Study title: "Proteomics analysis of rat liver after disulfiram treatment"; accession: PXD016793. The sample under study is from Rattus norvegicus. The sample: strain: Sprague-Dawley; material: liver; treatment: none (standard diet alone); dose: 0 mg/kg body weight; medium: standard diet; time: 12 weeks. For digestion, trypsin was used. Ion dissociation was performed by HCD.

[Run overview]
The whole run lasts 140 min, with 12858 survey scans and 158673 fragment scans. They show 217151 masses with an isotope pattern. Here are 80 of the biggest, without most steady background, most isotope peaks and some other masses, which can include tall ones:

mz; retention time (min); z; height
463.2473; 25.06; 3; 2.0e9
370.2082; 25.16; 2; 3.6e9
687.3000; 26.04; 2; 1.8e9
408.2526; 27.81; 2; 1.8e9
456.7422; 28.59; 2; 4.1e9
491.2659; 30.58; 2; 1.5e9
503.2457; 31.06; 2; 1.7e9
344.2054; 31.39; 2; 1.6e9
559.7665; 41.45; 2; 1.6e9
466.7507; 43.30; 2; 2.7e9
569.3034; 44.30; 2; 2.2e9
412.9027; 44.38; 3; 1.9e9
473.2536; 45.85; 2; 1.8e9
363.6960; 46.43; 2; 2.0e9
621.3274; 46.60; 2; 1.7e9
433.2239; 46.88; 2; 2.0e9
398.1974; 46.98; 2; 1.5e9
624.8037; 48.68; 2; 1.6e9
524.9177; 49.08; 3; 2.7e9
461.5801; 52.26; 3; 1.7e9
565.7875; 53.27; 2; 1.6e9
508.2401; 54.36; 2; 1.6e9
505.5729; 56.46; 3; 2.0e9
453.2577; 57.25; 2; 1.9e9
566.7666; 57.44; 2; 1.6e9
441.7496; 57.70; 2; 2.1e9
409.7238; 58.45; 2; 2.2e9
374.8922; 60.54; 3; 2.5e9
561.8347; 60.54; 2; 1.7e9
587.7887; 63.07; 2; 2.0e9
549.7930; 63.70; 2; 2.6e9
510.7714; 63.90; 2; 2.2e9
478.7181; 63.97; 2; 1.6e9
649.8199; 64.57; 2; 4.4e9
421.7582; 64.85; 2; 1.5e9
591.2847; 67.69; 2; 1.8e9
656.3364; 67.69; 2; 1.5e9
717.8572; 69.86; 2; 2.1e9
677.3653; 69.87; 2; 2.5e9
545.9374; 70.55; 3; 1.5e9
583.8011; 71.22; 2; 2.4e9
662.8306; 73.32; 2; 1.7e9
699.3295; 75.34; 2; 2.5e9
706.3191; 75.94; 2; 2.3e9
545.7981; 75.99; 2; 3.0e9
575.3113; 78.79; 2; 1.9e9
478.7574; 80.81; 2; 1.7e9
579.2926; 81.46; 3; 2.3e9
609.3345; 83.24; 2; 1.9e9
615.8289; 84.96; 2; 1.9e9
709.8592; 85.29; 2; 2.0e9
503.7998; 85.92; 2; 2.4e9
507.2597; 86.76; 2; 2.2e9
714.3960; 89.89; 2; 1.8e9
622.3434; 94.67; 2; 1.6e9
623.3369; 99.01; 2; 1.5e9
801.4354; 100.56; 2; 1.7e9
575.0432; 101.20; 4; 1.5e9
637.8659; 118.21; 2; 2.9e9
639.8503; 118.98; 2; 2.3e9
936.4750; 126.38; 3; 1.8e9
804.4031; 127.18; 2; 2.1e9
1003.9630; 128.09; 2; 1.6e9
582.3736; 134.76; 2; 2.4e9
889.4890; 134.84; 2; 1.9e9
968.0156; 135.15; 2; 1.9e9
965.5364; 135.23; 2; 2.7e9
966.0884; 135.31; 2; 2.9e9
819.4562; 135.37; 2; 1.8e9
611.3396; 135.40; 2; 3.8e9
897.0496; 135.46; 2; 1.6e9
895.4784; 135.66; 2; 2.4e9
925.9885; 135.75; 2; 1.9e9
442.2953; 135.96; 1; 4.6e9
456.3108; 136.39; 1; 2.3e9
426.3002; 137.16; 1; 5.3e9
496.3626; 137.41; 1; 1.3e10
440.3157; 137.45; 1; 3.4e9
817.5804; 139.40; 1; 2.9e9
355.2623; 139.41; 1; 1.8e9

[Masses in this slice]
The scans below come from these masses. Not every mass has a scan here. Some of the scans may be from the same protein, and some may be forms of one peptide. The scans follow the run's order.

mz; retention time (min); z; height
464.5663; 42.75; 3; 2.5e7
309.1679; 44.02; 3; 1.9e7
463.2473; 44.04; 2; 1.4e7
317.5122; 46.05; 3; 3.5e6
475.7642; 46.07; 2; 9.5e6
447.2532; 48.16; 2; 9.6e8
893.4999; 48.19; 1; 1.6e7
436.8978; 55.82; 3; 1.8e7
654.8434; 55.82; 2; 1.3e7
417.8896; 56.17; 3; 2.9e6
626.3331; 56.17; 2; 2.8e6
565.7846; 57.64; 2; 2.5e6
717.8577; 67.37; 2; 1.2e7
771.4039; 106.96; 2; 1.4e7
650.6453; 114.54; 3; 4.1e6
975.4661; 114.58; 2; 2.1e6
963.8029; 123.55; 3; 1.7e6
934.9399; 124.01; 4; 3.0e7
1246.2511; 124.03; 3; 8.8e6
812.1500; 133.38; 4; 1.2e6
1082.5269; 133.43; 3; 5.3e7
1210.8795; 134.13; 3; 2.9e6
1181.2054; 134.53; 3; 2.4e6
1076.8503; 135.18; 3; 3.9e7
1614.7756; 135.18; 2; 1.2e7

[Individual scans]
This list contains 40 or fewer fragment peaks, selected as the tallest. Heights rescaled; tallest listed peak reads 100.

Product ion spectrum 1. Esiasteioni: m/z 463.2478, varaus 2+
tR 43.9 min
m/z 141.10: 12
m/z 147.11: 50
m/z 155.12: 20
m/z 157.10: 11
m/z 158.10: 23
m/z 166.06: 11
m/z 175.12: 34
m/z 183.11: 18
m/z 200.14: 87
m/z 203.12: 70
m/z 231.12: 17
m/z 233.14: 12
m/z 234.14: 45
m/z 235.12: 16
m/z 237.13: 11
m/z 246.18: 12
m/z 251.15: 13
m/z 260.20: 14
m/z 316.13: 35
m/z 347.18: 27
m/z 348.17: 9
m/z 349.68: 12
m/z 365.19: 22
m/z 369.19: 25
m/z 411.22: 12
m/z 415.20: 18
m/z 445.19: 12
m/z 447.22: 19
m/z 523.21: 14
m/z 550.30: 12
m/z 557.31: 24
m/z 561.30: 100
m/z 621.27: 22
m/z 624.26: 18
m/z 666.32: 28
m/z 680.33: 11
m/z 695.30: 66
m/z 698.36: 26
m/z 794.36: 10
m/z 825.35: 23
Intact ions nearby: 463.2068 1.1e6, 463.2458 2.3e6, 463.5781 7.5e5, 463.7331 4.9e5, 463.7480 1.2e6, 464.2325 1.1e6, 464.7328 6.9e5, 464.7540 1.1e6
What it could be:
#1 NIHPW(diox)VK	90%
Fragment matches:
ion	m/z
y1	147.11
a2	200.14
y2	246.18
b3-H2O	347.18
b3-NH3	348.17
y5^2	349.68
b3	365.19
int PW(diox)V	415.20
y3-NH3	447.22
y4	561.30
y5	698.36

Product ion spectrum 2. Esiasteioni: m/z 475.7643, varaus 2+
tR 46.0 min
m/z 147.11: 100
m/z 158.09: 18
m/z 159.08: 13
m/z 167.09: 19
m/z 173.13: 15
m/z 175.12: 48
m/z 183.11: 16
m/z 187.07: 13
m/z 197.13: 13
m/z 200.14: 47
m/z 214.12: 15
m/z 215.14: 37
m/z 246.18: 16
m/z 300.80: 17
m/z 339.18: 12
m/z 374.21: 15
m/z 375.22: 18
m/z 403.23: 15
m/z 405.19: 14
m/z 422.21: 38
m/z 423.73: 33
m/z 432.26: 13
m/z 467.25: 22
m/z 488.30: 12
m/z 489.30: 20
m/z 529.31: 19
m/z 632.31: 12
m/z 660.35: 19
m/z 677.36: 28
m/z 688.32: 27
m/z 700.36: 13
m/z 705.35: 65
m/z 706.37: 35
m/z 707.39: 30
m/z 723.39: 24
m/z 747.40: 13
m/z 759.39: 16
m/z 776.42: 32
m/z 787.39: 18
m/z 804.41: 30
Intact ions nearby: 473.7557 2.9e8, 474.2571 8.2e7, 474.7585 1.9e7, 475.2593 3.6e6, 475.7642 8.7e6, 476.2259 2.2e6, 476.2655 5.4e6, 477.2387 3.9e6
Relative to scan 1, this peptide measures about 25.03 Da heavier. The peaks in common include scan 1's y1 and y2. Moved by the same mass: scan 1's y5 to 723.39.
What it could be:
#1 NIH(cam)PWVK	90%
Fragment matches:
ion	m/z
y1	147.11
a2	200.14
y2	246.18
b3-NH3	405.19
b3	422.21
y3	432.26
precursor-NH3^2	467.25
y4	529.31
b5-NH3	688.32
b5	705.35
y5-NH3	706.37
y5	723.39
a6	776.42
b6-NH3	787.39
b6	804.41

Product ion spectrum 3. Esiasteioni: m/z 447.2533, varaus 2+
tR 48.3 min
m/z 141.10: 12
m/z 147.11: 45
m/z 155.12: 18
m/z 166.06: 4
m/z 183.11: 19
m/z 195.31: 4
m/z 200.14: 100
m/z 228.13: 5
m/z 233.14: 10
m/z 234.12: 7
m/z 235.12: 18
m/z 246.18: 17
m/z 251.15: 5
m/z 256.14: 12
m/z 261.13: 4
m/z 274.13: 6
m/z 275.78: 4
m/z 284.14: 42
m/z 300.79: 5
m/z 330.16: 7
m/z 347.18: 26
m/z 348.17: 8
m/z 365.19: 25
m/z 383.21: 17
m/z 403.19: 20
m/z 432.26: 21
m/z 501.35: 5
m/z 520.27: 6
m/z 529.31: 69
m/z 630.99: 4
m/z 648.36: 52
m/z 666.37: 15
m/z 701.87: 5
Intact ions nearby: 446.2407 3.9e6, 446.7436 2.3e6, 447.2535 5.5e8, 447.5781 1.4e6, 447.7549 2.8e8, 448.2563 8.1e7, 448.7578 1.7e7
Against scan 2, the neutral mass is about 57.02 Da lighter. Shared peaks include that scan's y1, y2, y3 and y4. Moved by the same mass: that scan's b3 to 365.19, y5 to 666.37.
What it could be:
#1 NIHPWVK	99%
Fragment matches:
ion	m/z
y1	147.11
a2	200.14
b2	228.13
int HP	235.12
y2	246.18
int IH	251.15
int PW-CO	256.14
int PW	284.14
b3-H2O	347.18
b3-NH3	348.17
b3	365.19
int PWV	383.21
y3	432.26
int HPWV	520.27
y4	529.31
y5	666.37

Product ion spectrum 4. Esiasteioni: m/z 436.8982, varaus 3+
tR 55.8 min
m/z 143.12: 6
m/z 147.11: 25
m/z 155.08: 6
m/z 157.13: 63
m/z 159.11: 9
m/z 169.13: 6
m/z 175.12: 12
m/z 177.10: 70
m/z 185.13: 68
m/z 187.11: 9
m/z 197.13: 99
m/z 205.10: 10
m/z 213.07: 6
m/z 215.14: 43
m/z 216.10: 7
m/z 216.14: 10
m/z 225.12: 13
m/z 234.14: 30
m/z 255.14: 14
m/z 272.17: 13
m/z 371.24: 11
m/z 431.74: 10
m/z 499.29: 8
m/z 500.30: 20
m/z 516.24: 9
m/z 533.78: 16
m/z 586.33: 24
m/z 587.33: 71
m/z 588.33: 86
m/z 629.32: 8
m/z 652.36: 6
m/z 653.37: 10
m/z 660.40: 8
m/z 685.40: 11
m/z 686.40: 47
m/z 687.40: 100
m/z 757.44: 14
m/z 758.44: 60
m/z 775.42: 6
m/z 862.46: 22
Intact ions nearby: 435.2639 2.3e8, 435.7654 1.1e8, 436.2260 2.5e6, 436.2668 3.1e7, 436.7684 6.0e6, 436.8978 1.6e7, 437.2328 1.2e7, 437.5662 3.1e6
What it could be:
#1 EIGFSDK(cam)QISK	70%
Fragment matches:
ion	m/z
y1	147.11
a2	215.14
y2-H2O	216.14
b2-H2O	225.12
y2	234.14
y7^2	431.74
b5-H2O	516.24
y9^2	533.78
y5	660.40
y6	775.42
y7	862.46

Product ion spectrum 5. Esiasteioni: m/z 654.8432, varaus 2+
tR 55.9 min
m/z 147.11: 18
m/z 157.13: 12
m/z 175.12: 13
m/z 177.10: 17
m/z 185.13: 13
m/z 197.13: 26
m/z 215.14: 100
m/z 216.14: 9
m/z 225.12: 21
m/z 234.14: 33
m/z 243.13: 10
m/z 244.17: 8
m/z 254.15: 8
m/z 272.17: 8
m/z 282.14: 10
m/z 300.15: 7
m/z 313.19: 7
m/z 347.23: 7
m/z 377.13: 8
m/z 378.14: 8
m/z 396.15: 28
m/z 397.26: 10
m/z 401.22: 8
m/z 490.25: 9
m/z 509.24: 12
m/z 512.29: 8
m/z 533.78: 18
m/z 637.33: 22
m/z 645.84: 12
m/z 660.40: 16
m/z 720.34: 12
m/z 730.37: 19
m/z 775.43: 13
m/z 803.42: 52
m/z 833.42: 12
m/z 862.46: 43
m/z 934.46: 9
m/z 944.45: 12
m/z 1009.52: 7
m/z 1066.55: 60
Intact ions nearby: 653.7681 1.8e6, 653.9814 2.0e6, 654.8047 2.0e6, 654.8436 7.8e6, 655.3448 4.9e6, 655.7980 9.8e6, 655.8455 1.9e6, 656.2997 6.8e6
What it could be:
#1 EIGFSDK(cam)QISK	75%
Fragment matches:
ion	m/z
y1	147.11
a2	215.14
b2-H2O	225.12
y2	234.14
b2	243.13
b3-H2O	282.14
b3	300.15
y3	347.23
y9^2	533.78
precursor-H2O^2	645.84
y5	660.40
y6	775.43
y7	862.46
b8-H2O	944.45
y9	1066.55

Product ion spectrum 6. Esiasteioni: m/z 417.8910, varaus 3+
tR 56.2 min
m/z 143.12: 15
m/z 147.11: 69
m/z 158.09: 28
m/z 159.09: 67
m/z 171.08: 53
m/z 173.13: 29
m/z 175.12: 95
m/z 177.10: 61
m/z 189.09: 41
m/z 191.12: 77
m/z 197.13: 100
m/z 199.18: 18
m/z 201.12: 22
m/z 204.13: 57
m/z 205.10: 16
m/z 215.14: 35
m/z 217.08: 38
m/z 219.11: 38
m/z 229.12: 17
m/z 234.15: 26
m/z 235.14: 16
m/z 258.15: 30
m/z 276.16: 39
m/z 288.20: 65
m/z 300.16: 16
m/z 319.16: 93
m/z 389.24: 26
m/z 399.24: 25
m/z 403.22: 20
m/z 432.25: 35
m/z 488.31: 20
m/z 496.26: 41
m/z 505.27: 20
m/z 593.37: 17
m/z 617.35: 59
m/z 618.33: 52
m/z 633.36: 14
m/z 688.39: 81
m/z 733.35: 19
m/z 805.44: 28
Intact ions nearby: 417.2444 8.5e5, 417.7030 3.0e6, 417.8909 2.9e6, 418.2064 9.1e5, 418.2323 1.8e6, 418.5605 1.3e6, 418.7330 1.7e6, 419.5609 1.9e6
What it could be:
#1 EIGFSDKQISK	99%
Fragment matches:
ion	m/z
y1	147.11
a2	215.14
y2	234.15
b3	300.16
y7^2	403.22
y9-H2O^2	496.26
y9^2	505.27
y7	805.44

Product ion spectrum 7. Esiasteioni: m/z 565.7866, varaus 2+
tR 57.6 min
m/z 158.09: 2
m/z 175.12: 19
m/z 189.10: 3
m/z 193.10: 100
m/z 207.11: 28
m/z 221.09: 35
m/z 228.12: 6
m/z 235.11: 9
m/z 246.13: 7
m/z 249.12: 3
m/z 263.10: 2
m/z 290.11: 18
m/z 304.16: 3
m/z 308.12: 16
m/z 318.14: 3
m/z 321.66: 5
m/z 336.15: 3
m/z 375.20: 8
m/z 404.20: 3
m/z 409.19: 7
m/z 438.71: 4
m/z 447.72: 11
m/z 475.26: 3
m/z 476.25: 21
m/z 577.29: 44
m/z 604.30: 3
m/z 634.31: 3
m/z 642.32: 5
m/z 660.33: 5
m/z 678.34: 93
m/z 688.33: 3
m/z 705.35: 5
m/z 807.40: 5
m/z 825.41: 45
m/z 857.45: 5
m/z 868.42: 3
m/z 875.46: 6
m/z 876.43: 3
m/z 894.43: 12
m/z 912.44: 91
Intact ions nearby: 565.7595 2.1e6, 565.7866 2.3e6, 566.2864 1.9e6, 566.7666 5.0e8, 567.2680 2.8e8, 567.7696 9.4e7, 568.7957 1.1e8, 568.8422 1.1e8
What it could be: no reliable match

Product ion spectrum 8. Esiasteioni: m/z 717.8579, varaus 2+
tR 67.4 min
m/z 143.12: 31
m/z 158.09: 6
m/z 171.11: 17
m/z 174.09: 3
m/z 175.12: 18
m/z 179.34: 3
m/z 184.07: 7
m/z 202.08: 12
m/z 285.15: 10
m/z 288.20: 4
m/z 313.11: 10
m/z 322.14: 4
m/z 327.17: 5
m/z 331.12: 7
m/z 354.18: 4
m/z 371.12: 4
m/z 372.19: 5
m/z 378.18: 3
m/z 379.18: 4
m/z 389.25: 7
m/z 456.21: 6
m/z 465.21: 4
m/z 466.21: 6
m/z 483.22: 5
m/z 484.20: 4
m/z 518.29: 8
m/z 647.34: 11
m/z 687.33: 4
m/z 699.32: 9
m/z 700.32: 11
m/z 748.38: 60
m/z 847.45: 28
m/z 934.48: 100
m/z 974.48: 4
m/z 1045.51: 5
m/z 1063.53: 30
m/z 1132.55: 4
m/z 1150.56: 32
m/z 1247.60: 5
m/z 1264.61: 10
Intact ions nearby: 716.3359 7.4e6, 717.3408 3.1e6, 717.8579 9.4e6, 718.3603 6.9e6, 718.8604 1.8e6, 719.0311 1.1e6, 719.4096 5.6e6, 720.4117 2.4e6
What it could be:
#1 GLNSESVTEETLR	99%
Fragment matches:
ion	m/z
a2	143.12
y1-NH3	158.09
b2	171.11
int NS-CO	174.09
y1	175.12
int NS-H2O	184.07
int NS	202.08
b3	285.15
y2	288.20
int NSE-H2O	313.11
int NSE	331.12
b4-H2O	354.18
b4	372.19
y3	389.25
b5-H2O	483.22
b5-NH3	484.20
y4	518.29
y5	647.34
b7	687.33
y6	748.38
y7	847.45
y8	934.48
y9-H2O	1045.51
y9	1063.53
y10-H2O	1132.55
y10	1150.56
y11	1264.61

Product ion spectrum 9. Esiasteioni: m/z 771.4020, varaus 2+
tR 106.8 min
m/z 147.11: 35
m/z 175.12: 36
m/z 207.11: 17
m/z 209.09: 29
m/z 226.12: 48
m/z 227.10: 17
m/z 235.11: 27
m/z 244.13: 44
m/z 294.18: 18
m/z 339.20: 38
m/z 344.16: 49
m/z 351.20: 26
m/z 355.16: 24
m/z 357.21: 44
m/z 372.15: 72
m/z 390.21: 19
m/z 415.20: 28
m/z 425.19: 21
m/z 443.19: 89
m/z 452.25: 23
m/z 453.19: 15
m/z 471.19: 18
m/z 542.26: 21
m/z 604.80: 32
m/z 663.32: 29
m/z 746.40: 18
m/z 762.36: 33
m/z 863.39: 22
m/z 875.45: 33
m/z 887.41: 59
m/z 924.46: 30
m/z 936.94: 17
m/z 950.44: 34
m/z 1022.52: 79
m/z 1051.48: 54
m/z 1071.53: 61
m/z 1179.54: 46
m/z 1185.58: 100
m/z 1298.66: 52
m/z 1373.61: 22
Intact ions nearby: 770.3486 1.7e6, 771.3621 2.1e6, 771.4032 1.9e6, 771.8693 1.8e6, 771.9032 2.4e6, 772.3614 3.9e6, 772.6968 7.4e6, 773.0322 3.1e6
What it could be:
#1 DKLYFEELSLER	90%
Fragment matches:
ion	m/z
y1	175.12
b2-H2O	226.12
b2-NH3	227.10
b2	244.13
b3-H2O	339.20
b3	357.21
y6	746.40
y7	875.45
y8	1022.52
y9	1185.58
y10	1298.66

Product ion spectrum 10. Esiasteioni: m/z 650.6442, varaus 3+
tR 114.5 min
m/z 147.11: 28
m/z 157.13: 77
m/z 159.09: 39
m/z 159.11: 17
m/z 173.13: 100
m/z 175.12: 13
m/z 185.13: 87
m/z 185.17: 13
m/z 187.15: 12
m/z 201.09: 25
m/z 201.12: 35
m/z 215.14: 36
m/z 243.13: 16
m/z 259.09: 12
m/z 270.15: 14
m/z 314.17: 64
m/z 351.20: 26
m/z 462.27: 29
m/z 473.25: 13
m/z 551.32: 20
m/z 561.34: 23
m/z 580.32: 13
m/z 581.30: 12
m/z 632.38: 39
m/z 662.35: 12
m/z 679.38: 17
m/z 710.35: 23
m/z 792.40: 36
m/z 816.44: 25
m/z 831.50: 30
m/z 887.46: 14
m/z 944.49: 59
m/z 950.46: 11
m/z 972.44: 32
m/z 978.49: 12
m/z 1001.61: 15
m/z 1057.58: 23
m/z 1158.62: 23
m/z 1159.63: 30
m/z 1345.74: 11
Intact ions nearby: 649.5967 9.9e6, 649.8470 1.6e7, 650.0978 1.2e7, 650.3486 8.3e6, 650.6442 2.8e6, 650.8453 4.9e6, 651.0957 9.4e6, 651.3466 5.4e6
What it could be:
#1 HIGSSVEFDWC(cam)AVSSIR	99%
Fragment matches:
ion	m/z
immonium W	159.09
y1	175.12
y4	462.27
y5	561.34
b6	581.30
y6	632.38
b7	710.35
y7	792.40
b9	972.44
y8	978.49

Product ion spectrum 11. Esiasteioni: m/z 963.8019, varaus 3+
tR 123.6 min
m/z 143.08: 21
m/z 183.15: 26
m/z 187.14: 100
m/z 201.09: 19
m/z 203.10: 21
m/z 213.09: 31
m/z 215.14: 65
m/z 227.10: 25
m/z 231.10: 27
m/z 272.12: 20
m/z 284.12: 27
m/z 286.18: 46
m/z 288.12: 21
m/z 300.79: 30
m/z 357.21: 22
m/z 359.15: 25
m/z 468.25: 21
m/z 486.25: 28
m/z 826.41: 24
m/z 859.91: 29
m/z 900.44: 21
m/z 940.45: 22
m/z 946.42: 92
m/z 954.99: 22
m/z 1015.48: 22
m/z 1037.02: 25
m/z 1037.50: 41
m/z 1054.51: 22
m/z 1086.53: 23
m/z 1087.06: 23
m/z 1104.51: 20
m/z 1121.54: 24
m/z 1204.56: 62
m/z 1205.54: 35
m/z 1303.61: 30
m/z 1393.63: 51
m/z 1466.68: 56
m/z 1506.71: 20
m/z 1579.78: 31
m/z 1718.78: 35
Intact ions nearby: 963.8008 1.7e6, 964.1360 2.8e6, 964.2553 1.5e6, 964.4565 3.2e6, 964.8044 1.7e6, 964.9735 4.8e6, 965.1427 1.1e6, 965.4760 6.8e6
What it could be:
#1 TLAAEYPSVTNYLYVTYNGQEHDIK	90%
Fragment matches:
ion	m/z
a2	187.14
b2	215.14
int AAE	272.12
b3	286.18
b4	357.21
b5-H2O	468.25
b5	486.25
y7	826.41
y8	940.45
y10	1204.56
y11	1303.61
y12	1466.68
y13	1579.78

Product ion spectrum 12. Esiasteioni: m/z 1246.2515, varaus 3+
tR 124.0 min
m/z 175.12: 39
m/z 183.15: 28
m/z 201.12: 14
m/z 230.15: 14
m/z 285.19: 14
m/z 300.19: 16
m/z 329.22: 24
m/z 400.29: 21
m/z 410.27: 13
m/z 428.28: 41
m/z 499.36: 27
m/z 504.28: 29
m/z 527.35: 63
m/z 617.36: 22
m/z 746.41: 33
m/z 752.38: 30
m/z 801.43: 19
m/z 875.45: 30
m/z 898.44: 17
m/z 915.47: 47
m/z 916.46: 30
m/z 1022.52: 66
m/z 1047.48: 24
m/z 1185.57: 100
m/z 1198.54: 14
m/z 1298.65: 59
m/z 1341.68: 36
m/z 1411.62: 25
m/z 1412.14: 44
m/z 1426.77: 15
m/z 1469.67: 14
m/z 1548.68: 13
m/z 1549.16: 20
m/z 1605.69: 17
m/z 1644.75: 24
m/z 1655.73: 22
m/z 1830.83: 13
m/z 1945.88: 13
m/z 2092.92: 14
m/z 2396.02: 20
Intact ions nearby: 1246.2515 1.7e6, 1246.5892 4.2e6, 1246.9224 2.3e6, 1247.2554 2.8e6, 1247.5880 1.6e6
Relative to scan 9, the neutral mass is about 2194.94 Da heavier. Recurring here: scan 9's y1, y6, y7, y8, y9 and y10.
What it could be:
#1 KTVVVNC(cam)NPETVSTDFDEC(cam)DKLYFEELSLER	99%
Fragment matches:
ion	m/z
y1	175.12
int TV	201.12
b2	230.15
int TVV	300.19
b3	329.22
a4	400.29
b4-H2O	410.27
b4	428.28
a5	499.36
y4	504.28
b5	527.35
y5	617.36
y6	746.41
b7	801.43
y7	875.45
b8-NH3	898.44
b8	915.47
y8	1022.52
y9	1185.57
y19^2	1198.54
y10	1298.65
b12	1341.68
y23^2	1411.62
y11	1426.77
y25^2	1548.68
y26^2	1605.69
y14	1830.83
y15	1945.88
y16	2092.92
y19	2396.02

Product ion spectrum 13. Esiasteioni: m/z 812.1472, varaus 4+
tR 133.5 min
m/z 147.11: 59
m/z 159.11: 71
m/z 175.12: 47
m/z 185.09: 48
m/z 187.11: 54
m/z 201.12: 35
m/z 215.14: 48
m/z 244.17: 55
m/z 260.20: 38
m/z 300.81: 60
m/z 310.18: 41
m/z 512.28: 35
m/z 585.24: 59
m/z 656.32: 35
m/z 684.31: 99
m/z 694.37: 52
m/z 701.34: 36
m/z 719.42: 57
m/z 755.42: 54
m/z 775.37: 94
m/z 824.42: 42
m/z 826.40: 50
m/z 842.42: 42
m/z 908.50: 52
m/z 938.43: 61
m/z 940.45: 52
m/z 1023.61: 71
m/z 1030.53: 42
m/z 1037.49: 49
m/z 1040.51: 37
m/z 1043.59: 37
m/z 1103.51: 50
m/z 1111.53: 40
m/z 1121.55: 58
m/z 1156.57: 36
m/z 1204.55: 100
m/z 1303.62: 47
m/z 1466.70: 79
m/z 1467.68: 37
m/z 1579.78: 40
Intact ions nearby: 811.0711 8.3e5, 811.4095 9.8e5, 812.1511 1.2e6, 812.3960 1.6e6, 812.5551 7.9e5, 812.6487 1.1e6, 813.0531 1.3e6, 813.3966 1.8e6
Relative to scan 11, the neutral mass is about 356.18 Da heavier. Shared peaks include that scan's y7, y8, y10, y11, y12 and y13. Shifted by that mass: that scan's b5 to 842.42 (b8 here).
What it could be:
#1 QIDTLAAEYPSVTNYLYVTYNGQEHDIK	90%
Fragment matches:
ion	m/z
y1	147.11
y2	260.20
y4	512.28
b8-H2O	824.42
y7	826.40
b8	842.42
y8	940.45
y9	1103.51
y10	1204.55
y11	1303.62
y12	1466.70
y13	1579.78

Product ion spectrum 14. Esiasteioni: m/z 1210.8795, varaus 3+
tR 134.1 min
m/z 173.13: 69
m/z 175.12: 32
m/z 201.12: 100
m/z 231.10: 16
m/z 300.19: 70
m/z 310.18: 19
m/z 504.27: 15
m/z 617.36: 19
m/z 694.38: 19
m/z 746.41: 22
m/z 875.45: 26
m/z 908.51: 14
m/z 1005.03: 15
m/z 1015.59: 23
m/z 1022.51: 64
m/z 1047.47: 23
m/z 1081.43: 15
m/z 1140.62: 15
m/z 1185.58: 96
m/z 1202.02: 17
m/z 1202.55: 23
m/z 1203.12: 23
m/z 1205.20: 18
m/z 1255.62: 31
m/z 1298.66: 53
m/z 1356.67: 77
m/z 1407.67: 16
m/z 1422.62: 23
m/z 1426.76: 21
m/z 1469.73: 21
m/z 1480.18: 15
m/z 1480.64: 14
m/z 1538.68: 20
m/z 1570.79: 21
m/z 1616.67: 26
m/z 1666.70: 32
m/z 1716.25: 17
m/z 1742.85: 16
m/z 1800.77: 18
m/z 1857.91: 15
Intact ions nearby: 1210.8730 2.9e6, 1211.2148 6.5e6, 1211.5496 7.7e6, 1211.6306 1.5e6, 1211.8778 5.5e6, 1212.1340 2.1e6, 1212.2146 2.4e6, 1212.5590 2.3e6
Against scan 12, the neutral mass is about 106.12 Da lighter. Recurring here: scan 12's y4, y5, y6, y7, y8, y9, y10 and y11.
What it could be:
#1 TVVVNC(cam)NPETVSTDFDEC(cam)DKLYFEELSLER with a sodium ion in place of a proton (+21.982 Da); the site is not settled	90%
Fragment matches:
ion	m/z
a2	173.13
y1	175.12
b2	201.12
int ET	231.10
b3	300.19
y4	504.27
y5	617.36
y6	746.41
y7	875.45
y8	1022.51
y9	1185.58
precursor-NH3^3	1205.20
y10	1298.66
y23^2	1422.62
y11	1426.76
b14	1538.68
y26^2	1616.67
b16	1800.77

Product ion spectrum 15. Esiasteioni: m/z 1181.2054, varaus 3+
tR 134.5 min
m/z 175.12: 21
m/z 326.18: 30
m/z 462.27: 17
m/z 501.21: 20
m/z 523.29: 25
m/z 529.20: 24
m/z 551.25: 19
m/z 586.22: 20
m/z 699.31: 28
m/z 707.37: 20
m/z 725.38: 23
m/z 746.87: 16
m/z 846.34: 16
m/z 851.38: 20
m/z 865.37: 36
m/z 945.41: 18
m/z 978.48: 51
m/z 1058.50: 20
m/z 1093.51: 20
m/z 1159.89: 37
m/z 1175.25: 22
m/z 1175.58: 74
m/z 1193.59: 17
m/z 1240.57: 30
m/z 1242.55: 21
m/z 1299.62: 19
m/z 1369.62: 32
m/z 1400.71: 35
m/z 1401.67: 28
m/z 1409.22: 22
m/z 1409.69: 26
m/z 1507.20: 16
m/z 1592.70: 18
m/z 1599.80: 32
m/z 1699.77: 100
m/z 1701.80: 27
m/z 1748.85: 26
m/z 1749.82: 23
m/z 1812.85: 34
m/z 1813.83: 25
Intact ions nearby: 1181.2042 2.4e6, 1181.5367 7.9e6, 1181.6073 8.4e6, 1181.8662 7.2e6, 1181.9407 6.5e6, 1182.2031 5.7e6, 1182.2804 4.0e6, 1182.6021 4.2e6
Relative to scan 10, this peptide measures about 1591.68 Da heavier. Recurring here: scan 10's y1, y4 and y8.
What it could be:
#1 FDEHGIM(ox)VLGC(cam)GPYHIGSSVEFDWC(cam)AVSSIR	99%
Fragment matches:
ion	m/z
y1	175.12
y4	462.27
a4	501.21
b4	529.20
b5	586.22
b6	699.31
b7	846.34
b15^2	865.37
b8	945.41
y8	978.48
b9	1058.50
y9	1093.51
y10	1240.57
y22^2	1242.55
y11	1369.62
y27^2	1507.20
b14	1592.70
y15	1699.77
y16	1812.85

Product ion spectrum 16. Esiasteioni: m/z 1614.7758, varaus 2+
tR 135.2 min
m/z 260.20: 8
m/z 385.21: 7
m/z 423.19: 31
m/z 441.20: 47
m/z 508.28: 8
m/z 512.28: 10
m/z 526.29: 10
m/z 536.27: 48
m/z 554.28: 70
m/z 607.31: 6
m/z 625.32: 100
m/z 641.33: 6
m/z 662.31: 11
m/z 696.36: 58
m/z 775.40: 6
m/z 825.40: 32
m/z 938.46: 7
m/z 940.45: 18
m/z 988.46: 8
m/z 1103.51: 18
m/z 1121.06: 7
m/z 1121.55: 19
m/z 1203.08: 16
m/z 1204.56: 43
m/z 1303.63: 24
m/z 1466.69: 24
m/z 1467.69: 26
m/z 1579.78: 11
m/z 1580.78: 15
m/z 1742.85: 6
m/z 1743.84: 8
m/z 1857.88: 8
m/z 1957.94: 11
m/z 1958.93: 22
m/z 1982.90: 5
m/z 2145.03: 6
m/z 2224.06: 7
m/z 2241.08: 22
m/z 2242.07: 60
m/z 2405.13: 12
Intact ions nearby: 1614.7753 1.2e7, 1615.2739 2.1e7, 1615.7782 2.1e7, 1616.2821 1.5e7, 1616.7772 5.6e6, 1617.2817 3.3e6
Against scan 13, this peptide measures about 17.02 Da lighter. The peaks in common include that scan's y2, y4, y8, y9, y10, y11, y12 and y13. Shifted by that mass: that scan's b8 to 825.40.
What it could be:
#1 (pyro)-QIDTLAAEYPSVTNYLYVTYNGQEHDIK	99%
Fragment matches:
ion	m/z
y2	260.20
int LAAE	385.21
b4-H2O	423.19
b4	441.20
y4	512.28
a5	526.29
b5-H2O	536.27
b5	554.28
b6-H2O	607.31
b6	625.32
y5	641.33
int PSVTNY	662.31
b7	696.36
b8	825.40
y8	940.45
b9	988.46
y9	1103.51
y10	1204.56
y11	1303.63
y12	1466.69
y12 13C	1467.69
y13	1579.78
y13 13C	1580.78
y14	1742.85
y14 13C	1743.84
y16	1957.94
y16 13C	1958.93
y19-NH3	2224.06
y19	2241.08

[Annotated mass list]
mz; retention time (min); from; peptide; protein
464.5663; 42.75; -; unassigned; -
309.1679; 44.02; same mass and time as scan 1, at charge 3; NIHPW(diox)VK; Cps1
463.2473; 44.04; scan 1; NIHPW(diox)VK; Cps1
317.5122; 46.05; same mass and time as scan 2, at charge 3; NIH(cam)PWVK; Cps1
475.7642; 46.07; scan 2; NIH(cam)PWVK; Cps1
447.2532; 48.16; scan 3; NIHPWVK; Cps1
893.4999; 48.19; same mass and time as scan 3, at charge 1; NIHPWVK; Cps1
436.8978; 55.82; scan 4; EIGFSDK(cam)QISK (uncertain); Cps1, if the peptide is right
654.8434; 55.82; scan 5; EIGFSDK(cam)QISK (uncertain); Cps1, if the peptide is right
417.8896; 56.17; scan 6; EIGFSDKQISK; Cps1
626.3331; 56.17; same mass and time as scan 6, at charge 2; EIGFSDKQISK; Cps1
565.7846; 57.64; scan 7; unassigned; -
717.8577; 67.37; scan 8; GLNSESVTEETLR; Cps1
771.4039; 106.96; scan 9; DKLYFEELSLER; Cps1
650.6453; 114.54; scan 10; HIGSSVEFDWC(cam)AVSSIR; Cps1
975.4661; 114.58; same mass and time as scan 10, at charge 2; HIGSSVEFDWC(cam)AVSSIR; Cps1
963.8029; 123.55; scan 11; TLAAEYPSVTNYLYVTYNGQEHDIK; Cps1
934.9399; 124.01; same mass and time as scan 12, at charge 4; KTVVVNC(cam)NPETVSTDFDEC(cam)DKLYFEELSLER; Cps1
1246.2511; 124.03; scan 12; KTVVVNC(cam)NPETVSTDFDEC(cam)DKLYFEELSLER; Cps1
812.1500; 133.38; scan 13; QIDTLAAEYPSVTNYLYVTYNGQEHDIK; Cps1
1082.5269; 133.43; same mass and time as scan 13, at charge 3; QIDTLAAEYPSVTNYLYVTYNGQEHDIK; Cps1
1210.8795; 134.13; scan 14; TVVVNC(cam)NPETVSTDFDEC(cam)DKLYFEELSLER with a sodium ion in place of a proton (+21.982 Da) (unlocalised); Cps1
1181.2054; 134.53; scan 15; FDEHGIM(ox)VLGC(cam)GPYHIGSSVEFDWC(cam)AVSSIR; Cps1
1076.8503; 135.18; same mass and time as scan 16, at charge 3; (pyro)-QIDTLAAEYPSVTNYLYVTYNGQEHDIK; Cps1
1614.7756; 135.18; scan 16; (pyro)-QIDTLAAEYPSVTNYLYVTYNGQEHDIK; Cps1

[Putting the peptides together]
- Scans 1, 2, 3, 6, 8, 9, 10, 11, 12, 13, 14, 15 and 16: 10 peptides of Carbamoyl-phosphate synthase [ammonia], mitochondrial (Cps1, P07756). These scans cover residues 893-905, 909-919, 936-1001 and 1009-1039 of its 1500 residues. Scans 4 and 5 may belong here too.